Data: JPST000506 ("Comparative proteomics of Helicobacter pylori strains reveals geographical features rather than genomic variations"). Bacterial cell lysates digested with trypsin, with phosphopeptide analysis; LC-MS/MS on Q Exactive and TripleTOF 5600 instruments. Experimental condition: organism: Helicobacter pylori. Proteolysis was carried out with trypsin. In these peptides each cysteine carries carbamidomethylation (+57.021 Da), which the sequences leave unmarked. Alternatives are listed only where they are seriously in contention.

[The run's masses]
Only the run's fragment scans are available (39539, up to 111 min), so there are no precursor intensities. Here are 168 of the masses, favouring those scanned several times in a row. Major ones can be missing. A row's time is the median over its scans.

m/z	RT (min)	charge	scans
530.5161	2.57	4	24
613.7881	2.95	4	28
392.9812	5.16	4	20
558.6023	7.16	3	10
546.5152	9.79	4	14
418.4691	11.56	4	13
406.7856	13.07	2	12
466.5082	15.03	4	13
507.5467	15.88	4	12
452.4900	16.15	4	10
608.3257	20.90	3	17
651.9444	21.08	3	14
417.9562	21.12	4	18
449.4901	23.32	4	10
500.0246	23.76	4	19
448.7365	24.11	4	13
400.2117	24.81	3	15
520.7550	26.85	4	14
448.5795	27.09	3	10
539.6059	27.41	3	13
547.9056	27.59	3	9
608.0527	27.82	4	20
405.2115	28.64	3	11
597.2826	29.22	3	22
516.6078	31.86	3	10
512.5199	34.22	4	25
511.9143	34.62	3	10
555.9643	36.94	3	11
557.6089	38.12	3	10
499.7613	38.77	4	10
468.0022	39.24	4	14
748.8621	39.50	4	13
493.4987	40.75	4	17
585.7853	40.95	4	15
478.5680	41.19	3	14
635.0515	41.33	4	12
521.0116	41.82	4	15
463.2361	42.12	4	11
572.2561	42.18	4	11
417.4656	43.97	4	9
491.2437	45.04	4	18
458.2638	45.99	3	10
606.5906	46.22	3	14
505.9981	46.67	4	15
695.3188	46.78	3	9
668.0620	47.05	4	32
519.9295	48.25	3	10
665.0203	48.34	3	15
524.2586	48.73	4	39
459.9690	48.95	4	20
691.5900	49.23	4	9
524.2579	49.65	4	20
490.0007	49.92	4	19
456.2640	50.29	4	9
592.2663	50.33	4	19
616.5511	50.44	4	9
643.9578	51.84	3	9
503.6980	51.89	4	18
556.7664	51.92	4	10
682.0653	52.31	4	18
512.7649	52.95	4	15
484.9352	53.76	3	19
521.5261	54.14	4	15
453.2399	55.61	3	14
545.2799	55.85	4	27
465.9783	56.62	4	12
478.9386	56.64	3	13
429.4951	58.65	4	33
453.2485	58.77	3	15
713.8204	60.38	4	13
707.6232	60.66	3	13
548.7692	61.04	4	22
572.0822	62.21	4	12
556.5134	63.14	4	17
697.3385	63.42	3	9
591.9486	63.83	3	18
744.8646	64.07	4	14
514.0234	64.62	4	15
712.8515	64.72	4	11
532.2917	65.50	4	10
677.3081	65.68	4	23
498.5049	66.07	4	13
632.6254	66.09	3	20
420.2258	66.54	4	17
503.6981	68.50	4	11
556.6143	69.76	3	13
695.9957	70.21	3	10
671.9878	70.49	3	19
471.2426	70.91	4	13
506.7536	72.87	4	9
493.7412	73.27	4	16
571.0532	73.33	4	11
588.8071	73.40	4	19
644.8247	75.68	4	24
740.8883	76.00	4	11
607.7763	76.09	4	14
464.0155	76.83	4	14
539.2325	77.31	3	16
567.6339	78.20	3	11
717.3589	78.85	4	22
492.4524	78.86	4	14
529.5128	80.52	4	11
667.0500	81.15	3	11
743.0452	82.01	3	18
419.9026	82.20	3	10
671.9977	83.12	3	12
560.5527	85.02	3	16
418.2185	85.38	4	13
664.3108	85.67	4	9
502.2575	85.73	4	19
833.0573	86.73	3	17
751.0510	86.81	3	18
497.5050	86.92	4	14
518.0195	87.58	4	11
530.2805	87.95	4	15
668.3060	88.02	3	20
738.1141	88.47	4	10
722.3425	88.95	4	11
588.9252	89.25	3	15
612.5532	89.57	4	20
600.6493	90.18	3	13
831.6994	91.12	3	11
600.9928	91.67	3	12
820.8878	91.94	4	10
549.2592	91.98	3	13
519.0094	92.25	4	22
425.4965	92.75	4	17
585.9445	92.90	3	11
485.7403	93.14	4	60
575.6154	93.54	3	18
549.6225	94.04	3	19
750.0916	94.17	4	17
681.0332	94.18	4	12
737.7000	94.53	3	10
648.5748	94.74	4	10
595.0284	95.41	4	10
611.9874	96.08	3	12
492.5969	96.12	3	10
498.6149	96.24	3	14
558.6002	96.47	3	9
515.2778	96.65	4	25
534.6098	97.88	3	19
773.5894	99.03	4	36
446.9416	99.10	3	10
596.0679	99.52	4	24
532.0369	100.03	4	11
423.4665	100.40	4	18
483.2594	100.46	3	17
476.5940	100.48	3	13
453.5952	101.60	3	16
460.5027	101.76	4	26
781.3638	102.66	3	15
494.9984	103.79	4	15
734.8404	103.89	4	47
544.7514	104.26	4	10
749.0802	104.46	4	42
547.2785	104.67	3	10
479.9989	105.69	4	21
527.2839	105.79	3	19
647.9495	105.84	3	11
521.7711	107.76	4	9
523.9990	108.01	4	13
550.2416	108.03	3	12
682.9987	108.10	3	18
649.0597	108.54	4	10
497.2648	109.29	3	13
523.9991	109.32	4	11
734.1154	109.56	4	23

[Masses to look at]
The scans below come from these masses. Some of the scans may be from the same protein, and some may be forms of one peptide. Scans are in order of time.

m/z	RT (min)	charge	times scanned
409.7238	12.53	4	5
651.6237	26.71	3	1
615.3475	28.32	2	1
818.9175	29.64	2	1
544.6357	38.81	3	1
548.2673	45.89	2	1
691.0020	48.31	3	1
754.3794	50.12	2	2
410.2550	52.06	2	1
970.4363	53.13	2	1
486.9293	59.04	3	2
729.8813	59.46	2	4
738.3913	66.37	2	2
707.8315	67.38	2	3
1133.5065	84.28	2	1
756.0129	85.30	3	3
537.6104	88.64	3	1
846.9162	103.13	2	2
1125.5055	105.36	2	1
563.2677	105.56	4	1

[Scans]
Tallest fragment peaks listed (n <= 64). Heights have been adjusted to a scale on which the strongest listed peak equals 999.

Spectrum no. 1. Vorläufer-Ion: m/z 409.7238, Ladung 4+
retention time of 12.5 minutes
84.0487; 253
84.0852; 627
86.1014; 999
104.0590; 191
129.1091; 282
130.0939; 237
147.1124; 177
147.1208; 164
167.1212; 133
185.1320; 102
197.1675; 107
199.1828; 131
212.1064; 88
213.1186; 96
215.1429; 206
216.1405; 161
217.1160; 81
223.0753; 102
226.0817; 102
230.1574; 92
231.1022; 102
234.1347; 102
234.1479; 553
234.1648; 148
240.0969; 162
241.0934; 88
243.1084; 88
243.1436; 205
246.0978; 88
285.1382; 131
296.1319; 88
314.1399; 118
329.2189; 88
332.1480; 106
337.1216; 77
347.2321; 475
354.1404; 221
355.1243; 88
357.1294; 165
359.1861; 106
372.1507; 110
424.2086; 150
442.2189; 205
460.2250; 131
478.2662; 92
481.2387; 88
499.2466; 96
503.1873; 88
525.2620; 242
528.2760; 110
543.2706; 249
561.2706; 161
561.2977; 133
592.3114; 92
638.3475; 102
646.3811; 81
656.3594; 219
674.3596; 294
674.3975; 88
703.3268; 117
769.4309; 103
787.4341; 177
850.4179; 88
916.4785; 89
Best hit: KTETTLIEQNMLSK
P(correct): 0.99
Ion assignments: 147.1124: y1, 213.1186: b2-NH3, 216.1405: y2-H2O, 217.1160: y2-NH3, 230.1574: b2, 234.1479: y2, 329.2189: y3-H2O, 332.1480: int. TET, 347.2321: y3, 354.1404: int. EQN-H2O, 359.1861: b3, 372.1507: int. EQN, 442.2189: b4-H2O, 460.2250: b4, 478.2662: y4, 503.1873: int. EQNM, 543.2706: b5-H2O, 561.2977: b5, 592.3114: y5, 646.3811: a6, 656.3594: b6-H2O, 674.3596: b6, 703.3268: y6-NH3, 769.4309: b7-H2O, 787.4341: b7, 916.4785: b8

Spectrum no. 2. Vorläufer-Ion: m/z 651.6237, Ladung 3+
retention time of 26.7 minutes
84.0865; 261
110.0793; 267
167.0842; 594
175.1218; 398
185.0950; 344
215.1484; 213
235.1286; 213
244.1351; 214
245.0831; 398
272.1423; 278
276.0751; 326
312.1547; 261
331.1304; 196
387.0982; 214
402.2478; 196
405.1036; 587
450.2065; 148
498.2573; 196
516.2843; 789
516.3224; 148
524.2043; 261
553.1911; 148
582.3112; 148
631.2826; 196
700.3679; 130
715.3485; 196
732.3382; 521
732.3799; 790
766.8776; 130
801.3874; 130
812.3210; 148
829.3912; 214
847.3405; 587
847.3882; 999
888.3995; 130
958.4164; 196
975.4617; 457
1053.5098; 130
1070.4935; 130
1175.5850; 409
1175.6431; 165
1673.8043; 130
Best hit: EMCDELSIKN[+0.9840]TDNLNR
P(correct): 0.99
Ion assignments: 175.1218: y1, 272.1423: y2-NH3, 387.0982: int. CDE-H2O, 402.2478: y3, 405.1036: int. CDE, 516.2843: y4, 700.3679: y12-H2O^2, 715.3485: y6-NH3, 732.3799: y6, 766.8776: y13^2, 829.3912: y7-H2O, 847.3882: y7, 975.4617: y8, 1175.5850: y10

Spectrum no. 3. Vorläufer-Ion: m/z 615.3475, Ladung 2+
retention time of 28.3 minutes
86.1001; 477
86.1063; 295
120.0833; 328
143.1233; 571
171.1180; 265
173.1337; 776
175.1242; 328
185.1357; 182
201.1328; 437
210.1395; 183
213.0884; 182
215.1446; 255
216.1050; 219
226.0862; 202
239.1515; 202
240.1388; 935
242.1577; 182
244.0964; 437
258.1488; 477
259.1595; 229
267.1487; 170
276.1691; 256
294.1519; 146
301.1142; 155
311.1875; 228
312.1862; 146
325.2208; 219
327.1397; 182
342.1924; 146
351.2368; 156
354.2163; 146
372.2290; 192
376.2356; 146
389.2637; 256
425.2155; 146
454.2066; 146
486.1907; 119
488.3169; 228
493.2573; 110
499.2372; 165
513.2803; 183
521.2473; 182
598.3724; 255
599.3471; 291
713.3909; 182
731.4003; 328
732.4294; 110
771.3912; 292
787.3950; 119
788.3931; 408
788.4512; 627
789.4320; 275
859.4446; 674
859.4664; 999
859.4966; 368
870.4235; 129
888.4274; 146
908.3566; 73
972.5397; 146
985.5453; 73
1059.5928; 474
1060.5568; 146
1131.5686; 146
Best hit: GLSLAGDQVLTR
P(correct): 0.99
Ion assignments: 86.1001: imm L/I, 143.1233: a2, 171.1180: b2, 175.1242: y1, 215.1446: int. LT, 216.1050: int. DQ-CO, 240.1388: b3-H2O, 242.1577: int. LAG, 244.0964: int. DQ, 258.1488: b3, 276.1691: y2, 301.1142: int. GDQ, 372.2290: y3-NH3, 389.2637: y3, 488.3169: y4, 598.3724: y5-H2O, 599.3471: y5-NH3, 713.3909: y6-H2O, 731.4003: y6, 771.3912: y7-NH3, 788.4512: y7, 859.4664: y8, 972.5397: y9, 1059.5928: y10

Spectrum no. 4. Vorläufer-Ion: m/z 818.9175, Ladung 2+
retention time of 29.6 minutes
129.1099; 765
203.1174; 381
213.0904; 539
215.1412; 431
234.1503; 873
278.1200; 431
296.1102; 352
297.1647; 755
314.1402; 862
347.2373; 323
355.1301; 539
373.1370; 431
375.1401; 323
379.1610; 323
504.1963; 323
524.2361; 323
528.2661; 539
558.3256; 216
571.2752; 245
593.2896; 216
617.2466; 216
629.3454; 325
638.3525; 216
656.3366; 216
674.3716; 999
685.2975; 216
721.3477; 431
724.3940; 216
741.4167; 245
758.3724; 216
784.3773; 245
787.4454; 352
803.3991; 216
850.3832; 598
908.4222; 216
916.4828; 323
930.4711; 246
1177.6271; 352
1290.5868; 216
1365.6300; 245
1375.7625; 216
Against scan 1, this peptide measures about 0.95 Da heavier. The peaks in common include that scan's b6, b7, b8, y2 and y3.
Best hit: KTETTLIEQN[+0.9840]MLSK
P(correct): 0.85
Lower-ranked matches: KTETTLIEQ[+0.9840]NMLSK (0.10)
Too few site-determining ions to place the modification firmly.
Ion assignments under the best match: 234.1503: y2, 347.2373: y3, 373.1370: int. EQN[+0.9840], 571.2752: b10-H2O^2, 593.2896: y5, 656.3366: b6-H2O, 674.3716: b6, 721.3477: y6, 787.4454: b7, 850.3832: y7, 916.4828: b8, 1177.6271: y10, 1290.5868: b11

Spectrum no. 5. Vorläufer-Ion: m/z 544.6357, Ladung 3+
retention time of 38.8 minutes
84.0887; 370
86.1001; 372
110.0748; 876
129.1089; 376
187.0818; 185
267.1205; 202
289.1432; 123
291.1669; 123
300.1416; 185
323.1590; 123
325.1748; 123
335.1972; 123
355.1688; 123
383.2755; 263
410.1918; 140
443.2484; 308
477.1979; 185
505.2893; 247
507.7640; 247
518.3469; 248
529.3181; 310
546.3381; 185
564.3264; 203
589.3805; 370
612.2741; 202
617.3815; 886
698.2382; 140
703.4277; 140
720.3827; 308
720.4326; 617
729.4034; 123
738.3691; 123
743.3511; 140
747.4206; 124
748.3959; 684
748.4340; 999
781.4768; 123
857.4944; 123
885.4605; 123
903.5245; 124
Best hit: RILYAMHELGLTSK
P(correct): 0.99
Ion assignments: 129.1089: a1, 335.1972: y3, 383.2755: b3, 443.2484: b7^2, 505.2893: y5, 507.7640: b8^2, 518.3469: a4, 529.3181: b4-NH3, 546.3381: b4, 564.3264: b9^2, 589.3805: a5, 617.3815: b5, 720.4326: a6, 729.4034: y7-H2O, 747.4206: y7, 748.4340: b6, 857.4944: a7, 885.4605: b7

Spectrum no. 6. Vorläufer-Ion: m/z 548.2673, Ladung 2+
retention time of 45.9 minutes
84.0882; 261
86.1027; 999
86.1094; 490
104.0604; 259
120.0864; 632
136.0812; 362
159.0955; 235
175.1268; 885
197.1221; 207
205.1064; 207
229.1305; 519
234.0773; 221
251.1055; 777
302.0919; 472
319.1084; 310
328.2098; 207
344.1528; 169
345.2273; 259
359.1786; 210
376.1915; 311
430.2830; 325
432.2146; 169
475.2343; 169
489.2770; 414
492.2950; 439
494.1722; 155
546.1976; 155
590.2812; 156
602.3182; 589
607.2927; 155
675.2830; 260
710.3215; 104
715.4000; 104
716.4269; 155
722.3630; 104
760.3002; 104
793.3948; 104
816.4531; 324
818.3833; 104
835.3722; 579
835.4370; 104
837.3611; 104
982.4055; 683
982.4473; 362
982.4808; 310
Best hit: SSQADVVAYR
P(correct): 0.60
Ion assignments: 722.3630: y6, 793.3948: y7

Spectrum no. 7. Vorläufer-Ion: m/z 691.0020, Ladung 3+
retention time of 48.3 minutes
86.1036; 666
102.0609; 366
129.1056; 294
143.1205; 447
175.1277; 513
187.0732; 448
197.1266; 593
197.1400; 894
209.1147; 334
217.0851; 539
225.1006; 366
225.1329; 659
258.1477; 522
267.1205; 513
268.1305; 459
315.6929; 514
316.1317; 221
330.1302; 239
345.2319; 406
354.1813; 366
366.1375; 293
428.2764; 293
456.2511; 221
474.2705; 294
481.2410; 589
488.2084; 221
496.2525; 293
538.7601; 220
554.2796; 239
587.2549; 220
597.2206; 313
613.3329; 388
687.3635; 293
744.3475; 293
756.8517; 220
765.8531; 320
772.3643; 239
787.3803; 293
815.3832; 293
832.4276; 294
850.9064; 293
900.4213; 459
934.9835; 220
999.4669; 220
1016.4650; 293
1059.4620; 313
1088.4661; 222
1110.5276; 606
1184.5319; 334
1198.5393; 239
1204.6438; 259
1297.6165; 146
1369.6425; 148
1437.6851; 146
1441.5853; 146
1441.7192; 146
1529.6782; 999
Best hit: [-17.0265]-QIEGISEVRDESDREGIR
P(correct): 0.90
Ion assignments: 197.1266: a2, 225.1329: b2, 258.1477: int. GIS, 315.6929: y5^2, 345.2319: y3, 354.1813: b3, 456.2511: y4-H2O, 474.2705: y4, 481.2410: y8^2, 488.2084: int. RDES, 538.7601: y9^2, 613.3329: y5-NH3, 765.8531: y13-NH3^2, 815.3832: y7-NH3, 832.4276: y7, 850.9064: y15-NH3^2, 1059.4620: y9-NH3, 1110.5276: b10, 1529.6782: y13-H2O

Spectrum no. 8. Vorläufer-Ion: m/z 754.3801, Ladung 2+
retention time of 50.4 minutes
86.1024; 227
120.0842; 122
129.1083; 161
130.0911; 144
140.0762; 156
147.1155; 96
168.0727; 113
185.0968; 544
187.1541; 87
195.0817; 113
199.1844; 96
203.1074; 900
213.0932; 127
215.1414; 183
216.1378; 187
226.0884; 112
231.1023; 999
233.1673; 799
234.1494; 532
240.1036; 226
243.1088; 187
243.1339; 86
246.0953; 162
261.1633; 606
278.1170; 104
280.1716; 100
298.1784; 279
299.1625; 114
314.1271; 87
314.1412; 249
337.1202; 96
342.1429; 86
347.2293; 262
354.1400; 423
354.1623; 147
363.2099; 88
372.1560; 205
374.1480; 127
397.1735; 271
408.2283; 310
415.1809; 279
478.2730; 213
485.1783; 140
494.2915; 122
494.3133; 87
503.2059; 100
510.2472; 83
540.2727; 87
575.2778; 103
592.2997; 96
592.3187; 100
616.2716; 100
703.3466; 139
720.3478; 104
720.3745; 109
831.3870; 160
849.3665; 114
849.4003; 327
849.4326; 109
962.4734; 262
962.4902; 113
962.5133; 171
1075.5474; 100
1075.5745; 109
Compared with scan 1, this peptide measures about 128.12 Da lighter. The peaks in common include scan 1's y1, y2, y3, y4 and y5.
Best hit: TETTLIEQNMLSK
P(correct): 0.99
Ion assignments: 130.0911: y1-NH3, 147.1155: y1, 203.1074: a2, 213.0932: b2-H2O, 216.1378: y2-H2O, 231.1023: b2, 234.1494: y2, 314.1412: b3-H2O, 347.2293: y3, 354.1400: int. EQN-H2O, 372.1560: int. EQN, 374.1480: int. QNM, 415.1809: b4-H2O, 478.2730: y4, 575.2778: y5-NH3, 592.3187: y5, 703.3466: y6-NH3, 720.3745: y6, 831.3870: y7-H2O, 849.4003: y7, 962.4902: y8, 1075.5745: y9

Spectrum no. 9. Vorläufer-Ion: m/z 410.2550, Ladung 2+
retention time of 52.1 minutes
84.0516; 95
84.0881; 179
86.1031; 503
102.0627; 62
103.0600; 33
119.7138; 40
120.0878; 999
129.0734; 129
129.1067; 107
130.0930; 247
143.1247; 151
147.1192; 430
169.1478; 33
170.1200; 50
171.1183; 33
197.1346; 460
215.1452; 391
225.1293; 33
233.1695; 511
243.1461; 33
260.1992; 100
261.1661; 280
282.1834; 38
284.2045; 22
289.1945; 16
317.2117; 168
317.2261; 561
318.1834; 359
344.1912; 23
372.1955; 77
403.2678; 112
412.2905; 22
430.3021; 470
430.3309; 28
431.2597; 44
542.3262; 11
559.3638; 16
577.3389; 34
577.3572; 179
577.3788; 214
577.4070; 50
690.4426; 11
Best hit: EIFLGIK
P(correct): 0.95
Ion assignments: 215.1452: a2, 225.1293: b2-H2O, 260.1992: y2, 289.1945: y5^2, 317.2117: y3, 318.1834: int. FLG, 372.1955: b3-H2O, 412.2905: y4-H2O, 430.3021: y4, 577.3788: y5, 690.4426: y6

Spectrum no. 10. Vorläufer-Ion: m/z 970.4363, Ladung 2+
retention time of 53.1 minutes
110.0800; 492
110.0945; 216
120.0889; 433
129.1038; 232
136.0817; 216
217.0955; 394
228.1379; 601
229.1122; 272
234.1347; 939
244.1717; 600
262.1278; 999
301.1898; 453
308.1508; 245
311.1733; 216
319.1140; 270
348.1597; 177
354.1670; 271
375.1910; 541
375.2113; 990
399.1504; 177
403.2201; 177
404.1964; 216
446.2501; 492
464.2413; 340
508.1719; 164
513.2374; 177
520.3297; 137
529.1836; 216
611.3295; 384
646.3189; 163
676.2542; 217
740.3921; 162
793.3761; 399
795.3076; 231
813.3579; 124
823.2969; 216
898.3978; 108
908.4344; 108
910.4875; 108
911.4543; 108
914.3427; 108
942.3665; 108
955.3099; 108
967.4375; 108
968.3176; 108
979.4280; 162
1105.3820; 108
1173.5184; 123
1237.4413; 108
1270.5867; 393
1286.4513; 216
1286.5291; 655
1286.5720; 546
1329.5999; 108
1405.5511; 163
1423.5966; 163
Best hit: NFIAAHPMCGTEFYGPK
P(correct): 0.99
Ion assignments: 129.1038: y1-H2O, 234.1347: a2, 244.1717: y2, 262.1278: b2, 301.1898: y3, 319.1140: int. CGT, 375.2113: b3, 446.2501: b4, 464.2413: y4, 513.2374: b9-NH3^2, 611.3295: y5, 676.2542: int. PMCGTE, 740.3921: y6, 1286.5720: y11, 1329.5999: b12, 1423.5966: y12

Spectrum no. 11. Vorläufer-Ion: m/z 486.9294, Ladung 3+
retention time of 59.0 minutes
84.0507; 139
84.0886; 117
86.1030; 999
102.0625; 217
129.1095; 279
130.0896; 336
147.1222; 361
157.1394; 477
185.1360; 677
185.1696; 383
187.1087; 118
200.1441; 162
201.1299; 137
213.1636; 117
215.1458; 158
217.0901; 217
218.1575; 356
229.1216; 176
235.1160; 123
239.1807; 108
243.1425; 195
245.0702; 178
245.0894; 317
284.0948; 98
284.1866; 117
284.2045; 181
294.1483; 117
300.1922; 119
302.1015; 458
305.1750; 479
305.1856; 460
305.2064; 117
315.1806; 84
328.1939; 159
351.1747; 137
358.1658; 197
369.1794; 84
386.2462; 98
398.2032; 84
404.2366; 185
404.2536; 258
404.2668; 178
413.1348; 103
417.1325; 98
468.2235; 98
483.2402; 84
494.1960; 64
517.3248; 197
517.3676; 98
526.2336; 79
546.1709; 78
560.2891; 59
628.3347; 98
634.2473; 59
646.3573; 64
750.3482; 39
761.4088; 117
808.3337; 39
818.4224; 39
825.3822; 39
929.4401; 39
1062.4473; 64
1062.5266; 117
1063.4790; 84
Best hit: AIVLDEGDELVSAK
P(correct): 0.99
Ion assignments: 130.0896: y1-NH3, 157.1394: a2, 185.1360: b2, 200.1441: y2-H2O, 201.1299: y2-NH3, 218.1575: y2, 284.0948: int. DEG-H2O, 284.2045: b3, 300.1922: int. LVS, 302.1015: int. DEG, 305.1856: y3, 315.1806: y6-NH3^2, 328.1939: int. VLD, 358.1658: int. LDE, 386.2462: y4-H2O, 404.2536: y4, 417.1325: int. DEGD, 517.3248: y5, 646.3573: y6, 761.4088: y7, 818.4224: y8, 929.4401: y9-H2O, 1062.5266: y10

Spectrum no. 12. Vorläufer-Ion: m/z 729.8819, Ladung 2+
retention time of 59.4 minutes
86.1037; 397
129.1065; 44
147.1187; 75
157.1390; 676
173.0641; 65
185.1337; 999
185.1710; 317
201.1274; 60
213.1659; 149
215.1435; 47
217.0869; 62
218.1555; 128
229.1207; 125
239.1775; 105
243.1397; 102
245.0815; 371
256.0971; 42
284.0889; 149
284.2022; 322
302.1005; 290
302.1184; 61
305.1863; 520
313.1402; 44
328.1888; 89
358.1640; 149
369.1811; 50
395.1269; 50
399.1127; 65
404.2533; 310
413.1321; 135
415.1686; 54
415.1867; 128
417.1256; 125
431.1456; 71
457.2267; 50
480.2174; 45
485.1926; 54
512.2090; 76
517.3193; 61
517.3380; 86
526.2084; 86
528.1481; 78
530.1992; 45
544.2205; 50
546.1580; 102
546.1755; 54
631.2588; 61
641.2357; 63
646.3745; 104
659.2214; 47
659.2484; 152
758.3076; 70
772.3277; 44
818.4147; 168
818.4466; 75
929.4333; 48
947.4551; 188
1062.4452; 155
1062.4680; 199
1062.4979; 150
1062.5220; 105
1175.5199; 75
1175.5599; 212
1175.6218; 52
The same neutral mass as scan 11, at another charge and at about the same time. The peaks in common include that scan's b2, b3, y2, y3, y4, y5 and y8.
Best hit: AIVLDEGDELVSAK
P(correct): 0.99
Ion assignments: 129.1065: y1-H2O, 147.1187: y1, 157.1390: a2, 185.1337: b2, 201.1274: y2-NH3, 215.1435: int. EL-CO, 217.0869: int. DE-CO, 218.1555: y2, 229.1207: int. LD, 243.1397: int. EL, 245.0815: int. DE, 284.0889: int. DEG-H2O, 284.2022: b3, 302.1005: int. DEG, 305.1863: y3, 328.1888: int. VLD, 358.1640: int. LDE, 404.2533: y4, 415.1867: int. LDEG, 417.1256: int. DEGD, 431.1456: int. EGDE, 457.2267: int. VLDE, 517.3380: y5, 646.3745: y6, 818.4147: y8, 929.4333: y9-H2O, 947.4551: y9, 1062.4979: y10, 1175.5599: y11

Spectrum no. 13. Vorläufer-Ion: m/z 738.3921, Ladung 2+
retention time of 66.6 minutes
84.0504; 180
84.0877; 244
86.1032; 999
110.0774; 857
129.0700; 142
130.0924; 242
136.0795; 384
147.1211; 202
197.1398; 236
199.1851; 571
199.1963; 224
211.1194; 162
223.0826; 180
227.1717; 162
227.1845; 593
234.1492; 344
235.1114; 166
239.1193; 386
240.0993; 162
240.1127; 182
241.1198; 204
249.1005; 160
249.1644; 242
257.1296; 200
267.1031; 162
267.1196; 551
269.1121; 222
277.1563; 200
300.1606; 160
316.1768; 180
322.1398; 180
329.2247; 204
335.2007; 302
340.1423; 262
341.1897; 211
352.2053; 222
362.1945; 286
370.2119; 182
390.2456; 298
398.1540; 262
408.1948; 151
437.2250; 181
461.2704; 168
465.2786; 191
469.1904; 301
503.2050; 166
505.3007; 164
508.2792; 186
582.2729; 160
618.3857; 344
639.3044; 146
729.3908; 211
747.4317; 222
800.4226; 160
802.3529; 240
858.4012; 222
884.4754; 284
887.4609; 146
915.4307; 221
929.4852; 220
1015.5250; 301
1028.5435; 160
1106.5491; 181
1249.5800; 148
Against scan 5, this peptide measures about 156.12 Da lighter. Recurring here: that scan's y3, y5 and y7. Moved by the same mass: that scan's b5 to 461.2704 (b4 here).
Best hit: ILYAMHELGLTSK
P(correct): 0.99
Ion assignments: 199.1851: a2, 227.1717: b2, 234.1492: y2, 300.1606: int. ELG, 335.2007: y3, 340.1423: int. AMH, 390.2456: b3, 398.1540: int. MHE, 461.2704: b4, 469.1904: int. AMHE, 503.2050: int. YAMH, 505.3007: y5, 508.2792: y9^2, 618.3857: y6, 729.3908: b6, 747.4317: y7, 858.4012: b7, 884.4754: y8, 1015.5250: y9, 1028.5435: b9, 1249.5800: y11

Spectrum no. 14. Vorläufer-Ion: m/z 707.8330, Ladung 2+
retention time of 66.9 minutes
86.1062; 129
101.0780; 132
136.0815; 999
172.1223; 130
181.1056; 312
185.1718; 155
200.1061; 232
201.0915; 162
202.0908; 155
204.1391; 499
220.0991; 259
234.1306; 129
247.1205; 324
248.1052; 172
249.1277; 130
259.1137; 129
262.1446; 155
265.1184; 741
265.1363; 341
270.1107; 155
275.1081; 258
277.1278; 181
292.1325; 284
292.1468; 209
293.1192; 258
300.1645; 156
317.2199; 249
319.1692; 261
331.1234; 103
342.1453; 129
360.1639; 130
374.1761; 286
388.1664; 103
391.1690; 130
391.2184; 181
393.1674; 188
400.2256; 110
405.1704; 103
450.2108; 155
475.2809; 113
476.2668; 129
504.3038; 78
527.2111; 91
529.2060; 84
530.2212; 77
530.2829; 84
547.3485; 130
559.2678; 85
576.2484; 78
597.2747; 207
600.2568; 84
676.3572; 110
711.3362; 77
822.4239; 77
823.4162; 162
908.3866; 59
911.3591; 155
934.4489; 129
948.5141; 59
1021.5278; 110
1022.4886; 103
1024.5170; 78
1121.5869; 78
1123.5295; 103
Best hit: YQVIAENFMGDK
P(correct): 0.99
Ion assignments: 136.0815: a1, 262.1446: y2, 275.1081: b2-NH3, 292.1325: b2, 319.1692: y3, 374.1761: b3-NH3, 391.2184: b3, 450.2108: y4, 504.3038: b4, 597.2747: y5, 711.3362: y6, 911.3591: y8, 1024.5170: y9, 1123.5295: y10

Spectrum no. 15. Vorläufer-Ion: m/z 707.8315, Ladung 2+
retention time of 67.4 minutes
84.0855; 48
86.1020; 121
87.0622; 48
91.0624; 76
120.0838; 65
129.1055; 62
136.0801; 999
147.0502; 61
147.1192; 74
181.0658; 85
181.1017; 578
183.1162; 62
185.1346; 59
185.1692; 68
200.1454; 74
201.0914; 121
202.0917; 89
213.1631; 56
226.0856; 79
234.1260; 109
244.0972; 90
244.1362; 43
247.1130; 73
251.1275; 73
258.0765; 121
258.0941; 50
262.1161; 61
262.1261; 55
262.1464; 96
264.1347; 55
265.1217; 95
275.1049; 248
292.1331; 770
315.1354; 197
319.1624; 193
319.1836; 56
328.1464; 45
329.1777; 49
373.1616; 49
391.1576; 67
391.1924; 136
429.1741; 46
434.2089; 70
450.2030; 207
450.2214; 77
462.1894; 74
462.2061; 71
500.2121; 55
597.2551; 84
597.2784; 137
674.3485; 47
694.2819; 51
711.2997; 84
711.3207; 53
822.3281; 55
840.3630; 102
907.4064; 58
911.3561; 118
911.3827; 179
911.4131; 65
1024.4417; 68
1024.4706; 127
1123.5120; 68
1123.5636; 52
The same precursor as scan 14. The peaks in common include scan 14's b2, y2, y3, y4, y5 and y6.
Best hit: YQVIAENFMGDK
P(correct): 0.99
Ion assignments: 120.0838: imm F, 129.1055: y1-H2O, 136.0801: a1, 147.1192: y1, 185.1692: int. VI-CO, 201.0914: int. AE, 213.1631: int. VI, 226.0856: int. EN-H2O, 234.1260: int. NF-CO, 244.0972: int. EN, 244.1362: y2-H2O, 262.1161: int. NF, 262.1464: y2, 264.1347: a2, 275.1049: b2-NH3, 292.1331: b2, 315.1354: int. AEN, 319.1624: y3, 391.1924: b3, 450.2030: y4, 462.2061: int. AENF, 597.2784: y5, 694.2819: y6-NH3, 711.3207: y6, 822.3281: y7-H2O, 840.3630: y7, 911.3827: y8, 1024.4706: y9, 1123.5636: y10

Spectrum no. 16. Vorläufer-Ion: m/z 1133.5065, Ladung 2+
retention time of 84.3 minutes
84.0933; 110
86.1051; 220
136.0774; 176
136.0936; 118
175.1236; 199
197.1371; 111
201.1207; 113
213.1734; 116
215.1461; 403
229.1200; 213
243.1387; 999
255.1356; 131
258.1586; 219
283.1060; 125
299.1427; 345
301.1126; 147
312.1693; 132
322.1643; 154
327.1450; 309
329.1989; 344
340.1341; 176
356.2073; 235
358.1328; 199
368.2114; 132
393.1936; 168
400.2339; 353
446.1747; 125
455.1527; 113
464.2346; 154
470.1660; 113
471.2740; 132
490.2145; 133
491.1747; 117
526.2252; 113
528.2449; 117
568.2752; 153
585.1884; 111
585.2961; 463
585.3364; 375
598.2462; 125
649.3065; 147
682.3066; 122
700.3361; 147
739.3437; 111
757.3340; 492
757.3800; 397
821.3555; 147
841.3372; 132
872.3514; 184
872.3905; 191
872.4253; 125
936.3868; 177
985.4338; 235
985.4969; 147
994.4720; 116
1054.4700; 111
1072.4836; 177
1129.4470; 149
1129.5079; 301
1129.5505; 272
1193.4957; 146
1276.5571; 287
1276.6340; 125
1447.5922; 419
Best hit: LELVDGQGNFGSIDGDNAAAM[+15.9949]R
P(correct): 0.90
Ion assignments: 175.1236: y1, 215.1461: a2, 243.1387: b2, 258.1586: y2-CH4SO, 301.1126: int. DGQ, 322.1643: y2, 329.1989: y3-CH4SO, 356.2073: b3, 358.1328: int. DGQG, 393.1936: y3, 400.2339: y4-CH4SO, 464.2346: y4, 471.2740: y5-CH4SO, 649.3065: y6, 700.3361: y7-CH4SO, 821.3555: y8, 872.3905: y9-CH4SO, 936.3868: y9, 1193.4957: y12

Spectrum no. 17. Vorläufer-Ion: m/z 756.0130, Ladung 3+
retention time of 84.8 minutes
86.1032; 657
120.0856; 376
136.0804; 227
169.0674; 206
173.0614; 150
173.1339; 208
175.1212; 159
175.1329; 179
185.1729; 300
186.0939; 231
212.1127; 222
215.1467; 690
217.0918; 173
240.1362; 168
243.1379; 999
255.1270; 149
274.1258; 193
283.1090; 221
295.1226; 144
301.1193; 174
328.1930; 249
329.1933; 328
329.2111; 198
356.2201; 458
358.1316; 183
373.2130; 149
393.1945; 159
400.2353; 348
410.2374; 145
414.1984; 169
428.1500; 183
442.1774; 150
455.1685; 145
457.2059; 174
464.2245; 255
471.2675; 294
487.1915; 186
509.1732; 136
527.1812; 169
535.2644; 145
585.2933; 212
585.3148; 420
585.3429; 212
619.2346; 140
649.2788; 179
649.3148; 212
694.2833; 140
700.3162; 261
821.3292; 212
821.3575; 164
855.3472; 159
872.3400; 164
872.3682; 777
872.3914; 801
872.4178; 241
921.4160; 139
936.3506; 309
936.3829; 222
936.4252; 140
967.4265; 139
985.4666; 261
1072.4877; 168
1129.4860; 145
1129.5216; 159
The same neutral mass as scan 16, at another charge. Recurring here: scan 16's b2, y1, y3, y4, y6, y8 and y9.
Best hit: LELVDGQGNFGSIDGDNAAAM[+15.9949]R
P(correct): 0.90
Ion assignments: 175.1212: y1, 215.1467: a2, 243.1379: b2, 301.1193: int. DGQ, 328.1930: int. LVD, 329.1933: y3-CH4SO, 356.2201: b3, 358.1316: int. DGQG, 393.1945: y3, 400.2353: y4-CH4SO, 464.2245: y4, 471.2675: y5-CH4SO, 535.2644: y5, 585.3148: y6-CH4SO, 649.3148: y6, 821.3575: y8, 872.3914: y9-CH4SO, 936.3829: y9, 985.4666: y10-CH4SO, 1129.5216: y12-CH4SO

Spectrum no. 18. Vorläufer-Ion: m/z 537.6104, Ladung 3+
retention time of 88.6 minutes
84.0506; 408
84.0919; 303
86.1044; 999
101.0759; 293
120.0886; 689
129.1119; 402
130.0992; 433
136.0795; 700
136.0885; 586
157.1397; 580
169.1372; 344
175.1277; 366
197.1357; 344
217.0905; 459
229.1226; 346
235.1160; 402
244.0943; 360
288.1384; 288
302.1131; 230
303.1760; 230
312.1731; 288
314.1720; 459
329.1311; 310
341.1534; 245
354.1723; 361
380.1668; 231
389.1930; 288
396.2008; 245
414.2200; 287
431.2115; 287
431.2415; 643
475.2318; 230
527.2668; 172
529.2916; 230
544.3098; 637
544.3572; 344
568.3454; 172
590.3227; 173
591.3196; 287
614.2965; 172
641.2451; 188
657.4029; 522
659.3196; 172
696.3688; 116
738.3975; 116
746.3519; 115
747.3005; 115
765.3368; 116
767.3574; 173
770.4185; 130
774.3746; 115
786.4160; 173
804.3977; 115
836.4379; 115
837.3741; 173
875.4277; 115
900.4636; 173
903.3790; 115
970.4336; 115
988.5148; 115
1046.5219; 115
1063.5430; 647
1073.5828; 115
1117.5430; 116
Best hit: AIEYAYNEILQQR
P(correct): 0.99
Ion assignments: 129.1119: imm R, 157.1397: a2, 303.1760: y2, 314.1720: b3, 414.2200: y3-NH3, 431.2415: y3, 544.3098: y4, 657.4029: y5, 770.4185: y12^2, 786.4160: y6, 900.4636: y7, 1046.5219: y8-NH3, 1063.5430: y8, 1117.5430: y9-NH3

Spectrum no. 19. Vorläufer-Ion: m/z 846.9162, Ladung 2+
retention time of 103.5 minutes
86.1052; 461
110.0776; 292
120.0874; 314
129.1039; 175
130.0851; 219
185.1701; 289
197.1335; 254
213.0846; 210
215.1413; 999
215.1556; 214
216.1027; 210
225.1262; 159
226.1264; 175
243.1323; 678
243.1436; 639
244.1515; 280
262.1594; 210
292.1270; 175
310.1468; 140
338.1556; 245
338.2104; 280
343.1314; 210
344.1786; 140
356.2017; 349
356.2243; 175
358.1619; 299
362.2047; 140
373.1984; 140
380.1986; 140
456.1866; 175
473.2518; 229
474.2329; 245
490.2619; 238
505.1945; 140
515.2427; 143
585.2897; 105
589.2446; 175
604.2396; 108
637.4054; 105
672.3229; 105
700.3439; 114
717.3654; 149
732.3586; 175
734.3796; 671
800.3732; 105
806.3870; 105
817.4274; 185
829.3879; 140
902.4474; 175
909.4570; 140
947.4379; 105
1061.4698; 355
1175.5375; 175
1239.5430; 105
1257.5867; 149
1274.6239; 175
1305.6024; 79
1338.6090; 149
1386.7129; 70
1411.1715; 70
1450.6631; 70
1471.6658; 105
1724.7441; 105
Best hit: EIIVLDEM[+15.9949]PFQTNK
P(correct): 0.90
Ion assignments: 129.1039: y1-H2O, 130.0851: y1-NH3, 215.1413: a2, 225.1262: b2-H2O, 243.1323: b2, 243.1436: y2-H2O, 338.2104: b3-H2O, 356.2243: b3, 358.1619: int. LDE, 362.2047: y3, 474.2329: int. PFQT, 490.2619: y4, 505.1945: int. LDEM[+15.9949], 717.3654: y6-NH3, 734.3796: y6, 817.4274: y7-CH4SO, 1386.7129: y12-CH4SO

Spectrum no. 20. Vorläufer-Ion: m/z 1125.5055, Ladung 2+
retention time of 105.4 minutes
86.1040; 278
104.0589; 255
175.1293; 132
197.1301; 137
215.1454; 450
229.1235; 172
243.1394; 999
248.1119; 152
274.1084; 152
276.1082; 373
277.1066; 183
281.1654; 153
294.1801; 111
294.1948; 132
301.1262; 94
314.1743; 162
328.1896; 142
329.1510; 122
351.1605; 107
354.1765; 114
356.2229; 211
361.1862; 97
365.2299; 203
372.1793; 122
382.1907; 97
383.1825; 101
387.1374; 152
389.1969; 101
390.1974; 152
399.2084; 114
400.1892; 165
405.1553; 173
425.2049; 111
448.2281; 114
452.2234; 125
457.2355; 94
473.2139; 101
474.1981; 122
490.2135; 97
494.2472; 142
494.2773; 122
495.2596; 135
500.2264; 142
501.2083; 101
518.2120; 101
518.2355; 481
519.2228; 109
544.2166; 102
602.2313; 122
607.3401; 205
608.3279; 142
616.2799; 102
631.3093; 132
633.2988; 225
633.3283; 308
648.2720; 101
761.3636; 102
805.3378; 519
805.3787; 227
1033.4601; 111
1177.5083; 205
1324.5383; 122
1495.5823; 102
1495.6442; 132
Relative to scan 16, this peptide measures about 16.00 Da lighter. Shared peaks include that scan's b2. Moved by the same mass: that scan's y4 to 448.2281, y12 to 1177.5083.
Best hit: LELVDGQGNFGSIDGDNAAAMR
P(correct): 0.90
Ion assignments: 215.1454: a2, 243.1394: b2, 328.1896: int. LVD, 356.2229: b3, 400.1892: int. VDGQ, 448.2281: y4, 457.2355: int. ELVD, 616.2799: y6-NH3, 633.3283: y6, 805.3787: y8, 1033.4601: y10, 1177.5083: y12, 1495.6442: y15

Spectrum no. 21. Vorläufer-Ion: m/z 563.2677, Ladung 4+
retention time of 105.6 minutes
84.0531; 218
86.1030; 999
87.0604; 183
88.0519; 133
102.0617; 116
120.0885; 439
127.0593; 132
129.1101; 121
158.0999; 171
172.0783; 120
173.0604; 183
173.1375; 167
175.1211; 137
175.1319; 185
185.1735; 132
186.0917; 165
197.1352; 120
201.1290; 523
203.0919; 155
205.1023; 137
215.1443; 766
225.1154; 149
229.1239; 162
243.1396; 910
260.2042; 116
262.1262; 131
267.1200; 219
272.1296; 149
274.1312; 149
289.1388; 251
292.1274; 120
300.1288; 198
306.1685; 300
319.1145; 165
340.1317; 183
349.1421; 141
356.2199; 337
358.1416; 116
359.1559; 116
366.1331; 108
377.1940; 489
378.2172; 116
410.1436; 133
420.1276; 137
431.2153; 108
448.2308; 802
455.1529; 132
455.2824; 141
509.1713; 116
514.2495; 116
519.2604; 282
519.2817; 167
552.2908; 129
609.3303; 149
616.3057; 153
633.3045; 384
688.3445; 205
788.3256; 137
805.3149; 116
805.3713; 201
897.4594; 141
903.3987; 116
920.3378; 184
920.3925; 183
The same neutral mass as scan 20, in a different charge state and at about the same time. Recurring here: scan 20's b2, b3, y4 and y8.
Best hit: LELVDGQGNFGSIDGDNAAAMR
P(correct): 0.99
Ion assignments: 173.0604: int. DG, 175.1211: y1, 186.0917: int. GQ, 205.1023: int. FG, 215.1443: a2, 225.1154: b2-H2O, 243.1396: b2, 272.1296: int. VDG, 289.1388: y2-NH3, 292.1274: int. FGS, 300.1288: int. QGN, 306.1685: y2, 356.2199: b3, 358.1416: int. DGQG, 377.1940: y3, 431.2153: y4-NH3, 448.2308: y4, 455.2824: b4, 519.2604: y5, 552.2908: b5-H2O, 609.3303: b6-H2O, 616.3057: y6-NH3, 633.3045: y6, 788.3256: y8-NH3, 805.3713: y8, 920.3925: y9

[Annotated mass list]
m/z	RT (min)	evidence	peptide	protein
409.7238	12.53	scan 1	KTETTLIEQNMLSK	HP_1588 (or a close relative)
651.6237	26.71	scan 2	EMCDELSIKN[+0.9840]TDNLNR	HP_1588 (or a close relative)
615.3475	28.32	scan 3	GLSLAGDQVLTR	HP_1588 (or a close relative)
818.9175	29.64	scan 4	KTETTLIEQN[+0.9840]MLSK (site uncertain)	HP_1588 (or a close relative)
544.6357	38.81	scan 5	RILYAMHELGLTSK	gyrA
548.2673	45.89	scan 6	SSQADVVAYR (uncertain)	a variant or close relative of Fibronectin type III domain-containing protein (A0ABD7CEB1), if the peptide is right
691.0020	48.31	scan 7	[-17.0265]-QIEGISEVRDESDREGIR	gyrA
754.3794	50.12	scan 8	TETTLIEQNMLSK	HP_1588 (or a close relative)
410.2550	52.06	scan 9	EIFLGIK	prephenate dehydrogenase (A0AAE7P629)
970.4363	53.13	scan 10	NFIAAHPMCGTEFYGPK	prephenate dehydrogenase (A0AAE7P629)
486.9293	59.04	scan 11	AIVLDEGDELVSAK	gyrA
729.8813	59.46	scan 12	AIVLDEGDELVSAK	gyrA
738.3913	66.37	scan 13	ILYAMHELGLTSK	gyrA
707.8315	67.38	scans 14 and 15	YQVIAENFMGDK	Fibronectin type III domain-containing protein (A0ABD7CEB1)
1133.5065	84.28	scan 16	LELVDGQGNFGSIDGDNAAAM[+15.9949]R	gyrA
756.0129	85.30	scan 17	LELVDGQGNFGSIDGDNAAAM[+15.9949]R	gyrA
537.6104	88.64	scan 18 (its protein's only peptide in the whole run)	AIEYAYNEILQQR	bioV (rests on one peptide)
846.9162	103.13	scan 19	EIIVLDEM[+15.9949]PFQTNK	gyrA
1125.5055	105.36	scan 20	LELVDGQGNFGSIDGDNAAAMR	gyrA
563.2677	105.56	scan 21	LELVDGQGNFGSIDGDNAAAMR	gyrA

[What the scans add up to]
- Scans 1, 2, 3, 4 and 8: 4 peptides of UPF0174 protein HP_1588 (HP_1588, O26107). These scans cover residues 102-115, 131-146 and 183-194 of its 253 residues. Each could also come from a close relative.
- Scans 5, 7, 11, 12, 13, 16, 17, 19, 20 and 21: 6 peptides of DNA gyrase subunit A (gyrA, A0A6S6PDX9). These scans cover residues 51-64, 104-125, 259-272, 287-304 and 641-654 of its 827 residues.
- Scans 9 and 10: 2 peptides of prephenate dehydrogenase (HG562_06790, A0AAE7P629). These scans cover residues 108-124 and 154-160 of its 275 residues.